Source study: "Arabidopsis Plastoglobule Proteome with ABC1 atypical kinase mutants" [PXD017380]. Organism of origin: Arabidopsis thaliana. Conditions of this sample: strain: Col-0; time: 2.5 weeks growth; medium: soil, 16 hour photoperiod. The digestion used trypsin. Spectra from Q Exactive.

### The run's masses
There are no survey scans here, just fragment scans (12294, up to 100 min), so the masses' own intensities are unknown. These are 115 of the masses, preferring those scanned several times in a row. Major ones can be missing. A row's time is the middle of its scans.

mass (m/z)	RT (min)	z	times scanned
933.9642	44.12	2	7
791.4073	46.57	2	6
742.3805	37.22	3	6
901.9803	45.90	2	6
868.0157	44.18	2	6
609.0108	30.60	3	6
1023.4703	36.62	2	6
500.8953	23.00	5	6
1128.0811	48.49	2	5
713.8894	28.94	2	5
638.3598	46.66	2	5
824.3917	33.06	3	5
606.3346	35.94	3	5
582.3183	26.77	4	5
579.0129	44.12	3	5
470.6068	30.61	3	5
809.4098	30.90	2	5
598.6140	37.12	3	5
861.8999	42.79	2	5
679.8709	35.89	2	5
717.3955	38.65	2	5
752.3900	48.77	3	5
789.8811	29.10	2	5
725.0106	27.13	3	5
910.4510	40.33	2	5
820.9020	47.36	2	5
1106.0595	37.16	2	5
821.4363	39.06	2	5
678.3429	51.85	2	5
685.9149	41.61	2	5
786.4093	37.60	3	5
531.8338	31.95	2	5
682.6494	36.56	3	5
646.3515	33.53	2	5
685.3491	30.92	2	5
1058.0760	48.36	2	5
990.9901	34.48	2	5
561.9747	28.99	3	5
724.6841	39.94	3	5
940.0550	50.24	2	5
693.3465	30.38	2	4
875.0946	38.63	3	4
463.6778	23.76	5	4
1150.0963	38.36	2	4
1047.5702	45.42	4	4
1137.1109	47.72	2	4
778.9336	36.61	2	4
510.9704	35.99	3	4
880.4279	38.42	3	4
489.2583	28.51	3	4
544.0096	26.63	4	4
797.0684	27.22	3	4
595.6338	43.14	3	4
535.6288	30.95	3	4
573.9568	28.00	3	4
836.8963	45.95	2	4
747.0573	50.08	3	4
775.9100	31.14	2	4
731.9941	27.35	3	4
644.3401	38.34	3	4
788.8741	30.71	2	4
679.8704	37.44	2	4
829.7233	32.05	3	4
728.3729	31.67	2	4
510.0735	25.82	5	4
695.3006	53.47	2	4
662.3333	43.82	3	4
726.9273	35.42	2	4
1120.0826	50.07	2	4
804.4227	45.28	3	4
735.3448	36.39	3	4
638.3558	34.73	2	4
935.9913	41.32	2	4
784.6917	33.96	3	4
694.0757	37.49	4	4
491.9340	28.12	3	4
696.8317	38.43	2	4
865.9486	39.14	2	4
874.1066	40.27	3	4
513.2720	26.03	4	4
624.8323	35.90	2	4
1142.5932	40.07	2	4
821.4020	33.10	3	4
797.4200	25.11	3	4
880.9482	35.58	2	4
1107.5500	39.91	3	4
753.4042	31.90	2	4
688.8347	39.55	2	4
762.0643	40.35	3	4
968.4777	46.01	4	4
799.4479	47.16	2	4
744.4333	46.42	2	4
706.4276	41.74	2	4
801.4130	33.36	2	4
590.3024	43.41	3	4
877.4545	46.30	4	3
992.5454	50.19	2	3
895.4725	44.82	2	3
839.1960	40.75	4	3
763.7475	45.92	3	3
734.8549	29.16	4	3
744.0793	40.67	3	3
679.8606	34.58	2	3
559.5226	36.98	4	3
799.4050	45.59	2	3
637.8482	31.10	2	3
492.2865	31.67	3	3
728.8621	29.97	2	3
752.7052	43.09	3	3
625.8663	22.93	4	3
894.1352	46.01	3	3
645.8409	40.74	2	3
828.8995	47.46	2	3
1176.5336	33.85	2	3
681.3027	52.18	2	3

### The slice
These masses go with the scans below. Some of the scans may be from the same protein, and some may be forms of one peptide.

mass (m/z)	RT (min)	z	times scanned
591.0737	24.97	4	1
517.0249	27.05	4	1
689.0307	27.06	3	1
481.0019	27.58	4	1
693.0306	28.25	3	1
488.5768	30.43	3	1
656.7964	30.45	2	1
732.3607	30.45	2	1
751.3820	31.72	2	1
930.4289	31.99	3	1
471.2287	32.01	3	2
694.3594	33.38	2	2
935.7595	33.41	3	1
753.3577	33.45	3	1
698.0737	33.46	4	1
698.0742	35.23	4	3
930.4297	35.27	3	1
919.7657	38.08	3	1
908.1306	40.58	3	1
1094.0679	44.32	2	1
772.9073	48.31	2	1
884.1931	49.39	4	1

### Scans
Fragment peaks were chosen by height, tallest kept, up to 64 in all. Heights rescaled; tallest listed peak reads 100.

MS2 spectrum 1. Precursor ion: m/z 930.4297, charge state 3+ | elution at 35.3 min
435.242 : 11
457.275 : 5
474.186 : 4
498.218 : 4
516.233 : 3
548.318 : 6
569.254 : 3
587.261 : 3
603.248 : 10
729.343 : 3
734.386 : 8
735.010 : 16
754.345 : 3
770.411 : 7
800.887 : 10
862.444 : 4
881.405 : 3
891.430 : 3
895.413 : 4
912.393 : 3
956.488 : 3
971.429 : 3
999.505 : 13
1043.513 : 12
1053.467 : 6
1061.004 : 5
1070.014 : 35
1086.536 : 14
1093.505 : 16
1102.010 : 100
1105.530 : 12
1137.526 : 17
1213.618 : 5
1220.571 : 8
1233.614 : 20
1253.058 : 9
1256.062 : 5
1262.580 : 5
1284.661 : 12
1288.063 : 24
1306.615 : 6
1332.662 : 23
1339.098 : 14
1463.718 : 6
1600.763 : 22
Ranking:
* ITADDAPGETW(diox)HMVFSHQGEIPYR: 90%
Ion assignments:
y3: 435.242
b5-18: 498.218
b5: 516.233
y4: 548.318
b6-18: 569.254
b6: 587.261
y6: 734.386
y13^2+: 800.887
y7: 862.444
b10: 971.429
y8: 999.505
y17^2+: 1053.467
y9: 1086.536
y18-17^2+: 1093.505
y18^2+: 1102.010
y19^2+: 1137.526
y10: 1233.614
y22^2+: 1288.063
y11: 1332.662
y12: 1463.718
y13: 1600.763

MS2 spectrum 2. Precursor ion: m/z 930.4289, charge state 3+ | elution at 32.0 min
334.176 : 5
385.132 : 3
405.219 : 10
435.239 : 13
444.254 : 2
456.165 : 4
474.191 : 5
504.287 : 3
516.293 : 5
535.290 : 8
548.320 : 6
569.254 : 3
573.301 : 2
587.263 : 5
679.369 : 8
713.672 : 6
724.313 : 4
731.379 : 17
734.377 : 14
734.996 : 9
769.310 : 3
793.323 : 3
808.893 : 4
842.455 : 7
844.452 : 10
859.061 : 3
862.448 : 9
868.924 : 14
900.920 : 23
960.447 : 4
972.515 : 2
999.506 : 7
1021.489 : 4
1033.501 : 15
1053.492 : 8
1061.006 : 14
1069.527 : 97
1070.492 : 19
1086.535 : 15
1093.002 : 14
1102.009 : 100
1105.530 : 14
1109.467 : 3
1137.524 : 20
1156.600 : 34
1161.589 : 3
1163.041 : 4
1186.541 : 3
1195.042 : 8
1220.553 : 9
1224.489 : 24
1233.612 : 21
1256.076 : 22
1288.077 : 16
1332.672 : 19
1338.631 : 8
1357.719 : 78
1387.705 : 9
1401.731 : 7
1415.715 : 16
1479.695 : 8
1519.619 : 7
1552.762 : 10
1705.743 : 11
Same precursor as scan 1, but 3 min earlier. A modification may sit on another residue here, which would move the fragments between the two sites. The peaks in common include that scan's y7, y8, y9, y10, y11, y18^2+, y19^2+ and y22^2+.
Ranking:
* ITADDAPGETW(ox)HM(ox)VFSHQGEIPYR: 65%
* none of these: 35%
Ion assignments:
int VFS: 334.176
y3: 435.239
y4: 548.320
b6-18: 569.254
b6: 587.263
y6: 734.377
y13^2+: 808.893
y7: 862.448
y14-18^2+: 900.920
y15^2+: 960.447
y8: 999.506
y17-64^2+: 1021.489
y17^2+: 1053.492
y9-17: 1069.527
y9: 1086.535
y18-18^2+: 1093.002
y18^2+: 1102.009
y19-64^2+: 1105.530
y19^2+: 1137.524
y20-64^2+: 1163.041
y20-17^2+: 1186.541
y20^2+: 1195.042
y10: 1233.612
y22-64^2+: 1256.076
y22^2+: 1288.077
y11: 1332.672
y12-64: 1415.715
y12: 1479.695
y13-64: 1552.762

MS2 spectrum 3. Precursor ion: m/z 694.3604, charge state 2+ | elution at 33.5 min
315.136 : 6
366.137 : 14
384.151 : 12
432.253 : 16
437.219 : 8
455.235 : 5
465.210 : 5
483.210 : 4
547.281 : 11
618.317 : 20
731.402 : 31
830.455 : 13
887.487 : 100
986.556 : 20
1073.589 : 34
Ranking:
* EGQSVGVIADGIDK: 99%
Ion assignments:
b3: 315.136
b4-18: 384.151
y4: 432.253
y5: 547.281
y6: 618.317
y7: 731.402
y8: 830.455
y9: 887.487
y10: 986.556
y11: 1073.589

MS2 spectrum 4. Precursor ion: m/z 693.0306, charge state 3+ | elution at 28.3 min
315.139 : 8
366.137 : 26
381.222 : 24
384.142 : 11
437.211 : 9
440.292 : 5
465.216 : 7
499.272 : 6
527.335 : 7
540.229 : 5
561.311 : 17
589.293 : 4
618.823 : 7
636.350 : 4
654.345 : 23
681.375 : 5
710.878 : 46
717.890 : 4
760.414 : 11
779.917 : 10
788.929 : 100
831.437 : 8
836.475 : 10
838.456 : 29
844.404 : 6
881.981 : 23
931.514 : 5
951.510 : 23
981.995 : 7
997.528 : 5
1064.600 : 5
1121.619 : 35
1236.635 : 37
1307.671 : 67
Against scan 3, the neutral mass is about 689.36 Da heavier. Shifted by that mass: scan 3's y4 to 1121.619 (y10 here), y5 to 1236.635 (y11 here), y6 to 1307.671 (y12 here).
Ranking:
* EGQSVGVIADGIDKNGK(fo)PHK: 50%
* EGQSVGVIADGIDK(fo)NGKPHK: 35%
* none of these: 15%
Positional isomers that this scan does not fully resolve.
Ion assignments, assuming the first:
y3: 381.222
y10^2+: 561.311
y11^2+: 618.823
y12^2+: 654.345
y13^2+: 710.878
y14^2+: 760.414
y15-18^2+: 779.917
y15^2+: 788.929
y7: 836.475
y16^2+: 838.456
y17^2+: 881.981
y8: 951.510
y9: 1064.600
y10: 1121.619
y11: 1236.635
y12: 1307.671

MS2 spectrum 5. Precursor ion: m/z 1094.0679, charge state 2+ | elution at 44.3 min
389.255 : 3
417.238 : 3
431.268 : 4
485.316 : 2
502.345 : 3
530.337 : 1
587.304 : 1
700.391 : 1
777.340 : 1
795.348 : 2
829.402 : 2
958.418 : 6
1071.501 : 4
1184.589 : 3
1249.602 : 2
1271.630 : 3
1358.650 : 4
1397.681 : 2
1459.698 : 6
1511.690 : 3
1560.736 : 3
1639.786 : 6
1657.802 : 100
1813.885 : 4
Ranking:
* LFLGVPTTSSLLYQEEFDK: 99%
Ion assignments:
b4: 431.268
b5: 530.337
int PTTSSL: 587.304
y6-18: 777.340
y6: 795.348
y14^2+: 829.402
y7: 958.418
y8: 1071.501
y9: 1184.589
y10: 1271.630
y11: 1358.650
y12: 1459.698
y13: 1560.736
y14-18: 1639.786
y14: 1657.802
y16: 1813.885

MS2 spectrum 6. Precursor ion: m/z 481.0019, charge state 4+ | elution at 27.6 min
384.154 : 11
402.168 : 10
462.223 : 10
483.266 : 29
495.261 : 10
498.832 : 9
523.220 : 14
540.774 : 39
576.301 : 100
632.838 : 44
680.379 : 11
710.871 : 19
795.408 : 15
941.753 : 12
Ranking:
* EGQSVGVIADGIDKNGKPH: 90%
Ion assignments:
b4-18: 384.154
b4: 402.168
y9^2+: 483.266
y10^2+: 540.774
y11^2+: 576.301
y12^2+: 632.838
y6: 680.379
y14^2+: 710.871
y7: 795.408

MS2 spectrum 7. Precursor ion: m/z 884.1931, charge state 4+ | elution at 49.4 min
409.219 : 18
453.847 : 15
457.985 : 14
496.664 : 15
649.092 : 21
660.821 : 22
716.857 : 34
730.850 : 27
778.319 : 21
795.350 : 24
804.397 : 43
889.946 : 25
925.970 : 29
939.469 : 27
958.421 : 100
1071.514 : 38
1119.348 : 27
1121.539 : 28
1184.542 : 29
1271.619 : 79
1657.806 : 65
Compared with scan 5, the neutral mass is about 1346.62 Da heavier. Shared peaks include scan 5's y6, y7, y8, y10 and y14.
Ranking:
* HDDYKFNGLAWLFLGVPTTSSLLYQEEFDK: 60%
* none of these: 40%
Ion assignments:
b12^2+: 730.850
y6-17: 778.319
y6: 795.350
b13^2+: 804.397
y7: 958.421
y8: 1071.514
y10: 1271.619
y14: 1657.806

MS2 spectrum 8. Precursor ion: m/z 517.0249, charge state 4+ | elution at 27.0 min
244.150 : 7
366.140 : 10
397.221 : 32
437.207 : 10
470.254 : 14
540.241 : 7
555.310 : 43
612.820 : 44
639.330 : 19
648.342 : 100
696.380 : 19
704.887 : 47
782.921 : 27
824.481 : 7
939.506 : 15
Ranking:
* EGQSVGVIADGIDKNGKPH(ox)K: 25%
* EGQSVGVIADGIDKNGKP(ox)HK: 15%
* none of these: 60%
Positional isomers that this scan does not fully resolve.
Ion assignments, assuming the first:
y3: 397.221
y8^2+: 470.254
b6-18: 540.241
y10^2+: 555.310
y11^2+: 612.820
y12-18^2+: 639.330
y12^2+: 648.342
y6: 696.380
y13^2+: 704.887
y15^2+: 782.921
y7: 824.481
y8: 939.506

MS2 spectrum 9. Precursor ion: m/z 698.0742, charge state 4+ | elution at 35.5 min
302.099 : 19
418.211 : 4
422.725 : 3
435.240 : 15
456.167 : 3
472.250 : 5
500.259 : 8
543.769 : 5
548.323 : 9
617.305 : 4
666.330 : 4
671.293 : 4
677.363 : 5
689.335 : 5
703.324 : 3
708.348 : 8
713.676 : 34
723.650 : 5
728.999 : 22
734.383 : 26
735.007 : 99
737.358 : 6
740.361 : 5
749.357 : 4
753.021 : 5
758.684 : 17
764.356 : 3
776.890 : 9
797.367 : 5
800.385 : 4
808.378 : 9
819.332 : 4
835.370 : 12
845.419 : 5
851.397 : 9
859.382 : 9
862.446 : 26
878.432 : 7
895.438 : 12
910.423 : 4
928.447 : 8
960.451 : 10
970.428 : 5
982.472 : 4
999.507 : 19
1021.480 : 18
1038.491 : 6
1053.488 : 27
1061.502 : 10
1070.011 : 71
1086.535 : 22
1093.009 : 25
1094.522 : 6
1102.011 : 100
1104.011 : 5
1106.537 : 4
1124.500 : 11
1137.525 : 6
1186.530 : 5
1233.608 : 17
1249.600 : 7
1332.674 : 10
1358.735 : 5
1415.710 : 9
The same neutral mass as scan 1, at another charge and at about the same time. A modification may sit on another residue here, which would move the fragments between the two sites. Recurring here: that scan's y7, y8, y9, y10, y11, y17^2+, y18^2+ and y19^2+.
Ranking:
* ITADDAPGETW(ox)HM(ox)VFSHQGEIPYR: 50%
* ITADDAPGETWH(ox)M(ox)VFSHQGEIPYR: 20%
* none of these: 30%
Positional isomers that this scan does not fully resolve.
Ion assignments, assuming the first:
int ADD: 302.099
y3-17: 418.211
y7-18^2+: 422.725
y3: 435.240
y8^2+: 500.259
y9^2+: 543.769
y4: 548.323
y10^2+: 617.305
y5: 677.363
y6: 734.383
y18^3+: 735.007
y12^2+: 740.361
y19^3+: 758.684
y13-17^2+: 800.385
y21^3+: 835.370
y7-17: 845.419
y7: 862.446
y15-64^2+: 928.447
y15^2+: 960.451
y8-17: 982.472
y8: 999.507
y17-64^2+: 1021.480
y17^2+: 1053.488
y18-64^2+: 1070.011
y9: 1086.535
y18-18^2+: 1093.009
y18^2+: 1102.011
y19^2+: 1137.525
y20-17^2+: 1186.530
y10: 1233.608
y11: 1332.674
y12-64: 1415.710

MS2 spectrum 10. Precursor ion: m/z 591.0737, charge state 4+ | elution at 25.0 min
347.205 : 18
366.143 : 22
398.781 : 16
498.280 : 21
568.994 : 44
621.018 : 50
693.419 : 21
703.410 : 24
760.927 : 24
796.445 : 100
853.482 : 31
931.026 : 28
Ranking:
* EGQSVGVIADGIDKNGKPH(cam)KVR: 20%
* EGQSVGVIADGIDKNGKPHK(cam)VR: 20%
* none of these: 60%
Positional isomers that this scan does not fully resolve.
Ion assignments, assuming the first:
y5^2+: 347.205
y15^3+: 568.994
y17^3+: 621.018
y5: 693.419
y12^2+: 703.410
y13^2+: 760.927
y14^2+: 796.445
y17^2+: 931.026

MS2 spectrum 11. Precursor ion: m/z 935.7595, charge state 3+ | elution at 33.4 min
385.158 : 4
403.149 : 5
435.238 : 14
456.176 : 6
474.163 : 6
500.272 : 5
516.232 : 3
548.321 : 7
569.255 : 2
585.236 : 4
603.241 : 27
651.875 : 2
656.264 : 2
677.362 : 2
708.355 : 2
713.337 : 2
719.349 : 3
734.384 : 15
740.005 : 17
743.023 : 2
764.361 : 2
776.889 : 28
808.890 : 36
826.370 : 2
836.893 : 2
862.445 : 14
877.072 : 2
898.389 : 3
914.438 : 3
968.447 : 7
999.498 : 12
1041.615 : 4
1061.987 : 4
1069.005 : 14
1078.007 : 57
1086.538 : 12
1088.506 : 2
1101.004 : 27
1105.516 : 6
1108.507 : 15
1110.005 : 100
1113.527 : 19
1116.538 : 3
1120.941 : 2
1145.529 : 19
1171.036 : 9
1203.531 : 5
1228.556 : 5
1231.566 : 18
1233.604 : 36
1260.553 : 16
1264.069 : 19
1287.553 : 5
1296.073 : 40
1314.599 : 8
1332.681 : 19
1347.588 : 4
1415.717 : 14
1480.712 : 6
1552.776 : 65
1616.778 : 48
Compared with scan 1, the neutral mass is about 15.99 Da heavier. Shared peaks include scan 1's y3, y4, y6, y7, y8, y9, y10 and y11. Moved by the same mass, divided by the ion's charge: that scan's y13 to 1616.778, y13^2+ to 808.890, y18^2+ to 1110.005, y19^2+ to 1145.529, y22^2+ to 1296.073.
Ranking:
* ITADDAPGETW(diox)HM(ox)VFSHQGEIPYR: 60%
* ITADDAPGETW(diox)H(ox)MVFSHQGEIPYR: 30%
Positional isomers that this scan does not fully resolve.
Ion assignments, assuming the first:
int TADD: 403.149
y3: 435.238
b5: 516.232
y4: 548.321
b6-18: 569.255
int PGETW(diox): 603.241
y5: 677.362
y6: 734.384
y13-64^2+: 776.889
y13^2+: 808.890
y7: 862.445
y15^2+: 968.447
y8: 999.498
y18-64^2+: 1078.007
y9: 1086.538
y18-18^2+: 1101.004
y18^2+: 1110.005
y19-64^2+: 1113.527
y19^2+: 1145.529
y21-64^2+: 1228.556
y10: 1233.604
y21^2+: 1260.553
y22-64^2+: 1264.069
y22-17^2+: 1287.553
y22^2+: 1296.073
y11: 1332.681
y12-64: 1415.717
y13-64: 1552.776
y13: 1616.778

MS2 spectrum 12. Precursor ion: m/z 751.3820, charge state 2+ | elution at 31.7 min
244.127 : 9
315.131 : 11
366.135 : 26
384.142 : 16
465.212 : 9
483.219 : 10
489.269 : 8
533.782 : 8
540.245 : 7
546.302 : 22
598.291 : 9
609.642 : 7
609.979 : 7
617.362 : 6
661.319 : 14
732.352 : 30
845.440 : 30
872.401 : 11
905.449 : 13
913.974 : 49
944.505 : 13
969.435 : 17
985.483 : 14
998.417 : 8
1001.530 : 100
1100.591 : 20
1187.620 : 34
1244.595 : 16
Relative to scan 3, the neutral mass is about 114.04 Da heavier. Recurring here: that scan's b3. Shifted by that mass: that scan's y5 to 661.319 (y6 here), y6 to 732.352 (y7 here), y7 to 845.440 (y8 here), y8 to 944.505 (y9 here), y9 to 1001.530 (y10 here).
Ranking:
* EGQSVGVIADGIDKN: 99%
Ion assignments:
y2-17: 244.127
b3: 315.131
b5-18: 483.219
y4: 489.269
b6-18: 540.245
y6: 661.319
y7: 732.352
y8: 845.440
y9: 944.505
y10: 1001.530
y11: 1100.591
y12: 1187.620

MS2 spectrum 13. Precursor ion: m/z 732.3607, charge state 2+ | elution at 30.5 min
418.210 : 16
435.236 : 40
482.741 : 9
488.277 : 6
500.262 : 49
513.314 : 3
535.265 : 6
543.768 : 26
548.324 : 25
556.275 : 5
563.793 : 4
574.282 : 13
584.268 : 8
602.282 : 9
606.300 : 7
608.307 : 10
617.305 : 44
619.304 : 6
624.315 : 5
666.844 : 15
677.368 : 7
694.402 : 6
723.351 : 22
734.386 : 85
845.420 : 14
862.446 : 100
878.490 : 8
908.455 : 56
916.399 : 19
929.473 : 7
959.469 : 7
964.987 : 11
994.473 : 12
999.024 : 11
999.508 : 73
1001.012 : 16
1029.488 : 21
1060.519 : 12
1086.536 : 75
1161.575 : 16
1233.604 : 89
Relative to scan 1, this peptide measures about 1325.56 Da lighter. The peaks in common include scan 1's y3, y4, y6, y7, y8, y9 and y10.
Ranking:
* MVFSHQGEIPYR: 99%
Ion assignments:
y3-17: 418.210
y3: 435.236
y8^2+: 500.262
y9-17^2+: 535.265
y9^2+: 543.768
y4: 548.324
a5: 574.282
b5-18: 584.268
b5: 602.282
y10-18^2+: 608.307
y10^2+: 617.305
y11^2+: 666.844
y5: 677.368
precursor-18^2+: 723.351
y6: 734.386
y7-17: 845.420
y7: 862.446
b8: 916.399
y8: 999.508
b9: 1029.488
y9: 1086.536
y10: 1233.604

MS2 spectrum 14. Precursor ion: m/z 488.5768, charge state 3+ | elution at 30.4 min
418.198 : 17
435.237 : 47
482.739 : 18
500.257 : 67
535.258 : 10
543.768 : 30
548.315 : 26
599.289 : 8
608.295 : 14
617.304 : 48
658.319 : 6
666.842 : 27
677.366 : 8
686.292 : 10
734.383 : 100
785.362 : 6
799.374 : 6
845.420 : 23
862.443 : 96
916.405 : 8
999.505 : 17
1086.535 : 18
Same neutral mass as scan 13, at another charge and at about the same time. Shared peaks include scan 13's y6, y7, y8, y8^2+, y9, y9^2+, y10^2+ and y11^2+.
Ranking:
* MVFSHQGEIPYR: 99%
Ion assignments:
y3: 435.237
y8^2+: 500.257
y9-17^2+: 535.258
y9^2+: 543.768
y4: 548.315
y10-18^2+: 608.295
y10^2+: 617.304
y11-17^2+: 658.319
y11^2+: 666.842
y5: 677.366
y6: 734.383
y7-17: 845.420
y7: 862.443
b8: 916.405
y8: 999.505
y9: 1086.535

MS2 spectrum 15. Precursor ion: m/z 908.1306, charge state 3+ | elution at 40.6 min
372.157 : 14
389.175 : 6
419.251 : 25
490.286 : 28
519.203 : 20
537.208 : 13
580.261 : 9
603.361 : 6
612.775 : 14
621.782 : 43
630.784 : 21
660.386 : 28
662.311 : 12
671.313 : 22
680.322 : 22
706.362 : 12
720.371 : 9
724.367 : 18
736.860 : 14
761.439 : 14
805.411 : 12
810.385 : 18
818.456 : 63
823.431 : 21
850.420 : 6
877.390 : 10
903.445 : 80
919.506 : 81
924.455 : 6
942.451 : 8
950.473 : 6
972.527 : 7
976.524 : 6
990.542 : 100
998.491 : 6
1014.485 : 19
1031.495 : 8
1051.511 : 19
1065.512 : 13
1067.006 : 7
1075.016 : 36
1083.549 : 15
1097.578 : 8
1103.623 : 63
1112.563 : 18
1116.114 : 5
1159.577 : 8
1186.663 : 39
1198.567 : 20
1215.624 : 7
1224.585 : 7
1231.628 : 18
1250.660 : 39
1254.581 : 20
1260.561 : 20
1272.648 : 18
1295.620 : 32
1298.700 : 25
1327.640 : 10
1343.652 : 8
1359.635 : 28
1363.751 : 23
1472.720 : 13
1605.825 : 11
Ranking:
* EMLM(diox)PKDPNATVIM(ox)LATGTGIAPFR: 85%
* none of these: 15%
Ion assignments:
y4: 490.286
b4-18: 519.203
b4: 537.208
b10^2+: 580.261
y5: 603.361
b11-18^2+: 621.782
b11^2+: 630.784
y6: 660.386
b12-18^2+: 671.313
b12^2+: 680.322
b13^2+: 736.860
y7: 761.439
b14^2+: 810.385
y8: 818.456
b7: 877.390
y9: 919.506
y10-18: 972.527
y10: 990.542
b20-18^2+: 1051.511
y11: 1103.623
y12-64: 1186.663
y23^2+: 1231.628
y12: 1250.660
b11: 1260.561
b12: 1359.635
y13: 1363.751
b13: 1472.720

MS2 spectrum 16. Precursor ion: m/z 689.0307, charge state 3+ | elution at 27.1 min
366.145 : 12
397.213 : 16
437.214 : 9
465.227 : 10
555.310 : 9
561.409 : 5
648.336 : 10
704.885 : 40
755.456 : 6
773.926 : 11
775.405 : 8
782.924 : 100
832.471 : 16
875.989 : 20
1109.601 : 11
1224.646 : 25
Ranking:
* EGQSVGVIADGIDKNGKPH(ox)K: 20%
* EGQSVGVIADGIDKNGKP(ox)HK: 15%
* none of these: 65%
Positional isomers that this scan does not fully resolve.
Ion assignments, assuming the first:
y3: 397.213
y10^2+: 555.310
y12^2+: 648.336
y13^2+: 704.885
y15-18^2+: 773.926
y15^2+: 782.924
y16^2+: 832.471
y17^2+: 875.989
y10: 1109.601
y11: 1224.646

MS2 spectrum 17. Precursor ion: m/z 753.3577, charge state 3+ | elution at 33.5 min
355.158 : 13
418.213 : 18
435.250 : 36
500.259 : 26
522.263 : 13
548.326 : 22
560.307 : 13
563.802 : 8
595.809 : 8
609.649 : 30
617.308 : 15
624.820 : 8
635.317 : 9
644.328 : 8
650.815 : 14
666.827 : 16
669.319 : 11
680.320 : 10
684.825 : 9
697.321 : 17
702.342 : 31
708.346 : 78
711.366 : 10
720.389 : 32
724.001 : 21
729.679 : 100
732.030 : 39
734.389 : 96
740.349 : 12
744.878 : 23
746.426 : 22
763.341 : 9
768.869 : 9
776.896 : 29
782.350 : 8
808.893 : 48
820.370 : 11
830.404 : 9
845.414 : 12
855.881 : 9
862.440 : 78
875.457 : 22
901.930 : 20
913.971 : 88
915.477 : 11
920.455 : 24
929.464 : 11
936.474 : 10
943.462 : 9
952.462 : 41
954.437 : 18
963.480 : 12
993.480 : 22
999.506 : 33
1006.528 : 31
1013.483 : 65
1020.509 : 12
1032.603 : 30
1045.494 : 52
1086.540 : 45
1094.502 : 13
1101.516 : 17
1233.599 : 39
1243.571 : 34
Against scan 14, the neutral mass is about 794.34 Da heavier. Recurring here: scan 14's y4, y6, y7, y8, y8^2+, y9, y10^2+ and y11^2+.
Ranking:
* APGETWHM(ox)VFSHQGEIPYR: 95%
Ion assignments:
b4: 355.158
y3-17: 418.213
y8^2+: 500.259
y4: 548.326
y10^2+: 617.308
y11^2+: 666.827
y18^3+: 729.679
precursor-64^3+: 732.030
y6: 734.389
y12^2+: 740.349
y13-64^2+: 776.896
b14-18^2+: 782.350
y13^2+: 808.893
y7-17: 845.414
b15^2+: 855.881
y7: 862.440
y14^2+: 901.930
y15-64^2+: 920.455
y15-18^2+: 943.462
y15^2+: 952.462
y8: 999.506
y17-64^2+: 1013.483
y17^2+: 1045.494
y9: 1086.540
y10: 1233.599

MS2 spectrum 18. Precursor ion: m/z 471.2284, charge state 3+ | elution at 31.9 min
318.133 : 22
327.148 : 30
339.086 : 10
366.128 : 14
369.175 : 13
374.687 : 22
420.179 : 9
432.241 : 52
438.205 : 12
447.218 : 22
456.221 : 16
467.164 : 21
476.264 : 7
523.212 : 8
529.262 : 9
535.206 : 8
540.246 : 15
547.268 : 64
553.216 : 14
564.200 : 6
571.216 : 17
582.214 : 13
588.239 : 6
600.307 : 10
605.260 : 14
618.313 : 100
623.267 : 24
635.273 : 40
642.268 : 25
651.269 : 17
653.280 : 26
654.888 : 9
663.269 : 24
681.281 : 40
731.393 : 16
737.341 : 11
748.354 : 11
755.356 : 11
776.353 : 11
Ranking:
* EGQSVGVIADGIDK and an aluminium ion in place of three protons (+23.958 Da), position not fixed by the fragments: 40%
* none of these: 60%
Ion assignments:
b3: 339.086
y4: 432.241
y5-18: 529.262
y5: 547.268
b6-18: 564.200
b6: 582.214
y6-18: 600.307
y6: 618.313
a7: 653.280
b7-18: 663.269
b7: 681.281
y7: 731.393
b8-18: 776.353

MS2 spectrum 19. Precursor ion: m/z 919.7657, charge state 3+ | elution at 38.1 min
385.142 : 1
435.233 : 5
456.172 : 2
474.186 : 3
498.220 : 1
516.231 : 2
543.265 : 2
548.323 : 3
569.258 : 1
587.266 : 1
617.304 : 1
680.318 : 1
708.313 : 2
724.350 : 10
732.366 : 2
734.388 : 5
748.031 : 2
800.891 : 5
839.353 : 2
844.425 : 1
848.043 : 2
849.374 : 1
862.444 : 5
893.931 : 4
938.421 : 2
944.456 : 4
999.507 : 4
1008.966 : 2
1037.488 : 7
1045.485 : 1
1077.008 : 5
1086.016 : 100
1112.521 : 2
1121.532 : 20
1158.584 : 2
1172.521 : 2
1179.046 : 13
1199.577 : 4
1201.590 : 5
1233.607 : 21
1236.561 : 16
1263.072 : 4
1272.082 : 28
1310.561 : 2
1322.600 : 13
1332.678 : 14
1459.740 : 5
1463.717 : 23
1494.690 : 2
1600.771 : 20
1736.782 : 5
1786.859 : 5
Compared with scan 1, the neutral mass is about 31.99 Da lighter. The peaks in common include scan 1's y6, y7, y8, y10, y11, y12, y13 and y13^2+. Shifted by that mass, divided by the ion's charge: that scan's y17^2+ to 1037.488, y18^2+ to 1086.016, y19^2+ to 1121.532, y22^2+ to 1272.082.
Ranking:
* ITADDAPGETWHMVFSHQGEIPYR: 99%
Ion assignments:
y3: 435.233
b5-18: 498.220
b5: 516.231
y4: 548.323
b6-18: 569.258
b6: 587.266
y10^2+: 617.304
int PGETWH: 708.313
y12^2+: 732.366
y6: 734.388
y13^2+: 800.891
y7-18: 844.425
y7: 862.444
y14^2+: 893.931
y15^2+: 944.456
y8: 999.507
y16^2+: 1008.966
y17^2+: 1037.488
y18-18^2+: 1077.008
y18^2+: 1086.016
y19-18^2+: 1112.521
y19^2+: 1121.532
y20^2+: 1179.046
y10: 1233.607
y21^2+: 1236.561
y22-18^2+: 1263.072
y22^2+: 1272.082
y23^2+: 1322.600
y11: 1332.678
y12: 1463.717
y13: 1600.771
y14: 1786.859

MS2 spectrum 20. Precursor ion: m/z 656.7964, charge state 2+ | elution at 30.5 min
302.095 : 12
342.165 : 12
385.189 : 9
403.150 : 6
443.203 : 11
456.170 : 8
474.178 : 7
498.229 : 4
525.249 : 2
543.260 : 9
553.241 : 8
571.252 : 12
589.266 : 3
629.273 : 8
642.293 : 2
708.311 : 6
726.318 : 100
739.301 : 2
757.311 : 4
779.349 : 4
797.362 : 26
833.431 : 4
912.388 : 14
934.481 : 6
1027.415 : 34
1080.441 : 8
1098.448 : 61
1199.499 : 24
Ranking:
* ITADDAPGETWH: 99%
Ion assignments:
int TADD: 403.150
y3: 443.203
b5-18: 498.229
int PGETW: 571.252
y5: 629.273
y6-18: 708.311
y6: 726.318
y7-18: 779.349
y7: 797.362
y8: 912.388
y9: 1027.415
y10-18: 1080.441
y10: 1098.448
y11: 1199.499

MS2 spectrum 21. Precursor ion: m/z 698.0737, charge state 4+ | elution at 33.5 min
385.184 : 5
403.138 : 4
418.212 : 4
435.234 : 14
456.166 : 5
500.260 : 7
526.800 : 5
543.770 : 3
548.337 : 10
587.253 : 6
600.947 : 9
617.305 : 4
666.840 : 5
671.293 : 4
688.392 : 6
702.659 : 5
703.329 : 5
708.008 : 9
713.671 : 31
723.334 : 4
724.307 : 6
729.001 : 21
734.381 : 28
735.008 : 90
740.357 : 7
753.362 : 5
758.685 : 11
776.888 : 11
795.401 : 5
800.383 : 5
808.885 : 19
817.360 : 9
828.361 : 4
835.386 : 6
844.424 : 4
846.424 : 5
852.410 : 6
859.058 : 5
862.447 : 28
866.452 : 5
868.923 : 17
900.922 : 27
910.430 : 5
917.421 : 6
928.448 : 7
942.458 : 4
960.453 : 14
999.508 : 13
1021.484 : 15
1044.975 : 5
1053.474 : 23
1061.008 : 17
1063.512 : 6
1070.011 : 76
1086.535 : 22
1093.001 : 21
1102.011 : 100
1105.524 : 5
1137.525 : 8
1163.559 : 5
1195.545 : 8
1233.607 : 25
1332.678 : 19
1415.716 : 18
Compared with scan 19, the neutral mass is about 31.99 Da heavier. Shared peaks include that scan's y3, y6, y7, y8, y10, y10^2+ and y11. Shifted by that mass, divided by the ion's charge: that scan's y15^2+ to 960.453, y17^2+ to 1053.474, y18^2+ to 1102.011, y19^2+ to 1137.525.
Ranking:
* ITADDAPGETW(ox)HM(ox)VFSHQGEIPYR: 65%
* none of these: 35%
Ion assignments:
y3-17: 418.212
y3: 435.234
y8^2+: 500.260
y9^2+: 543.770
y10^2+: 617.305
y11^2+: 666.840
y17^3+: 702.659
b8-18: 723.334
int PGETW(ox)H: 724.307
y6: 734.381
y18^3+: 735.008
y12^2+: 740.357
y19^3+: 758.685
y13-64^2+: 776.888
y13-17^2+: 800.383
y13^2+: 808.885
y7-18: 844.424
y22^3+: 859.058
y7: 862.447
y14-18^2+: 900.922
y15-64^2+: 928.448
y15^2+: 960.453
y8: 999.508
y17-64^2+: 1021.484
y17-17^2+: 1044.975
y17^2+: 1053.474
y18-64^2+: 1070.011
y9: 1086.535
y18-18^2+: 1093.001
y18^2+: 1102.011
y19-64^2+: 1105.524
y19^2+: 1137.525
y10: 1233.607
y11: 1332.678
y12-64: 1415.716

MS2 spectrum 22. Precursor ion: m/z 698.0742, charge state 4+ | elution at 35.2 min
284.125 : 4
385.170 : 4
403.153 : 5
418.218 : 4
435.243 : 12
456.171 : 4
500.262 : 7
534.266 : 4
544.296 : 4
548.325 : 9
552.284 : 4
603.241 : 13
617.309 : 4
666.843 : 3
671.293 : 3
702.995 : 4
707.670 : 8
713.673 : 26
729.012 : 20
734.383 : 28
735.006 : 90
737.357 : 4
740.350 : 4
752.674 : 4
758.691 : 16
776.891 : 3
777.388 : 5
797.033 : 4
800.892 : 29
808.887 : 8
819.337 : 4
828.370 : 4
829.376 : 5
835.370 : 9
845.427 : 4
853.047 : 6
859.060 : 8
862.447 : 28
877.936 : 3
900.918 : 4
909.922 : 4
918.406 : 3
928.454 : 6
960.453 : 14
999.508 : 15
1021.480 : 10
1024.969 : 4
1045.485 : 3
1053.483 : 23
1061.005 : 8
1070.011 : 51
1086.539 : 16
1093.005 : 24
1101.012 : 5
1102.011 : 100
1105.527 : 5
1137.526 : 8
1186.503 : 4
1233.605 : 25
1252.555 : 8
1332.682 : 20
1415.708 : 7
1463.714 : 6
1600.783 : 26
Same neutral mass as scan 1, at another charge and at about the same time. Shared peaks include scan 1's y10, y11, y12, y13, y13^2+, y17^2+, y18^2+ and y19^2+.
Ranking:
* ITADDAPGETW(diox)HMVFSHQGEIPYR: 90%
Ion assignments:
int DAP: 284.125
y3-17: 418.218
y3: 435.243
y8^2+: 500.262
y13^3+: 534.266
y4: 548.325
int PGETW(diox): 603.241
y10^2+: 617.309
y11^2+: 666.843
y6: 734.383
y18^3+: 735.006
y19^3+: 758.691
y20^3+: 797.033
y13^2+: 800.892
y21^3+: 835.370
y7-17: 845.427
y22^3+: 859.060
y7: 862.447
y14-18^2+: 900.918
y14^2+: 909.922
y15^2+: 960.453
y8: 999.508
y16^2+: 1024.969
y17^2+: 1053.483
y9: 1086.539
y18-18^2+: 1093.005
y18^2+: 1102.011
y19^2+: 1137.526
y10: 1233.605
y21^2+: 1252.555
y11: 1332.682
y12: 1463.714
y13: 1600.783

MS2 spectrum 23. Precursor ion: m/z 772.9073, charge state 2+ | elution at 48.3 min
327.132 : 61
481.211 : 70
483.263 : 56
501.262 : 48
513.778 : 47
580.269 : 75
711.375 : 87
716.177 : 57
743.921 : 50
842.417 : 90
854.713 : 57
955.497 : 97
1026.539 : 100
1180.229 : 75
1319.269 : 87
Ranking:
* DPNATVIMLATGTGIA: 90%
Ion assignments:
b3: 327.132
b5-18: 481.211
int PNATV: 483.263
b7: 711.375
b8: 842.417
b9: 955.497
b10: 1026.539

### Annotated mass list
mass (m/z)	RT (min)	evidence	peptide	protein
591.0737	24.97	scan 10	EGQSVGVIADGIDKNGKPH(cam)KVR (only a guess)	LFNR2, if the peptide is right
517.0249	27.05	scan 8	EGQSVGVIADGIDKNGKPH(ox)K (only a guess)	LFNR2, if the peptide is right
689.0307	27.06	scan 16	EGQSVGVIADGIDKNGKPH(ox)K (only a guess)	LFNR2, if the peptide is right
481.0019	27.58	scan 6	EGQSVGVIADGIDKNGKPH	LFNR2
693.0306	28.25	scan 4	EGQSVGVIADGIDKNGK(fo)PHK (site uncertain)	LFNR2
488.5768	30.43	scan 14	MVFSHQGEIPYR	LFNR2
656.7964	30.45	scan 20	ITADDAPGETWH	LFNR2
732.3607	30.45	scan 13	MVFSHQGEIPYR	LFNR2
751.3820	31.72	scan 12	EGQSVGVIADGIDKN	LFNR2
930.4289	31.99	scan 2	ITADDAPGETW(ox)HM(ox)VFSHQGEIPYR (uncertain)	LFNR2, if the peptide is right
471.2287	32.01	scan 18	EGQSVGVIADGIDK and an aluminium ion in place of three protons (+23.958 Da), position not fixed by the fragments (only a guess)	LFNR2, if the peptide is right
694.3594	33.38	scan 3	EGQSVGVIADGIDK	LFNR2
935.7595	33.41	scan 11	ITADDAPGETW(diox)HM(ox)VFSHQGEIPYR (site uncertain)	LFNR2
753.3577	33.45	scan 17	APGETWHM(ox)VFSHQGEIPYR	LFNR2
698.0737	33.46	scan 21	ITADDAPGETW(ox)HM(ox)VFSHQGEIPYR (uncertain)	LFNR2, if the peptide is right
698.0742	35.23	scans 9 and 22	ITADDAPGETW(diox)HMVFSHQGEIPYR	LFNR2
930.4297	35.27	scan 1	ITADDAPGETW(diox)HMVFSHQGEIPYR	LFNR2
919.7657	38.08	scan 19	ITADDAPGETWHMVFSHQGEIPYR	LFNR2
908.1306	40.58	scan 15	EMLM(diox)PKDPNATVIM(ox)LATGTGIAPFR	LFNR2
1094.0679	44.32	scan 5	LFLGVPTTSSLLYQEEFDK	LFNR2
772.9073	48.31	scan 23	DPNATVIMLATGTGIA	LFNR2
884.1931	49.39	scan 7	HDDYKFNGLAWLFLGVPTTSSLLYQEEFDK (uncertain)	LFNR2, if the peptide is right

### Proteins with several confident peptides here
- Scans 1, 3, 4, 5, 6, 11, 12, 13, 14, 15, 17, 19, 20, 22 and 23: 11 peptides of Ferredoxin--NADP reductase, leaf isozyme 2, chloroplastic (LFNR2, Q8W493). These scans cover residues 103-146, 209-233 and 255-273 of its 369 residues. Scans 2, 7, 8, 9, 10, 16, 18 and 21 may belong here too.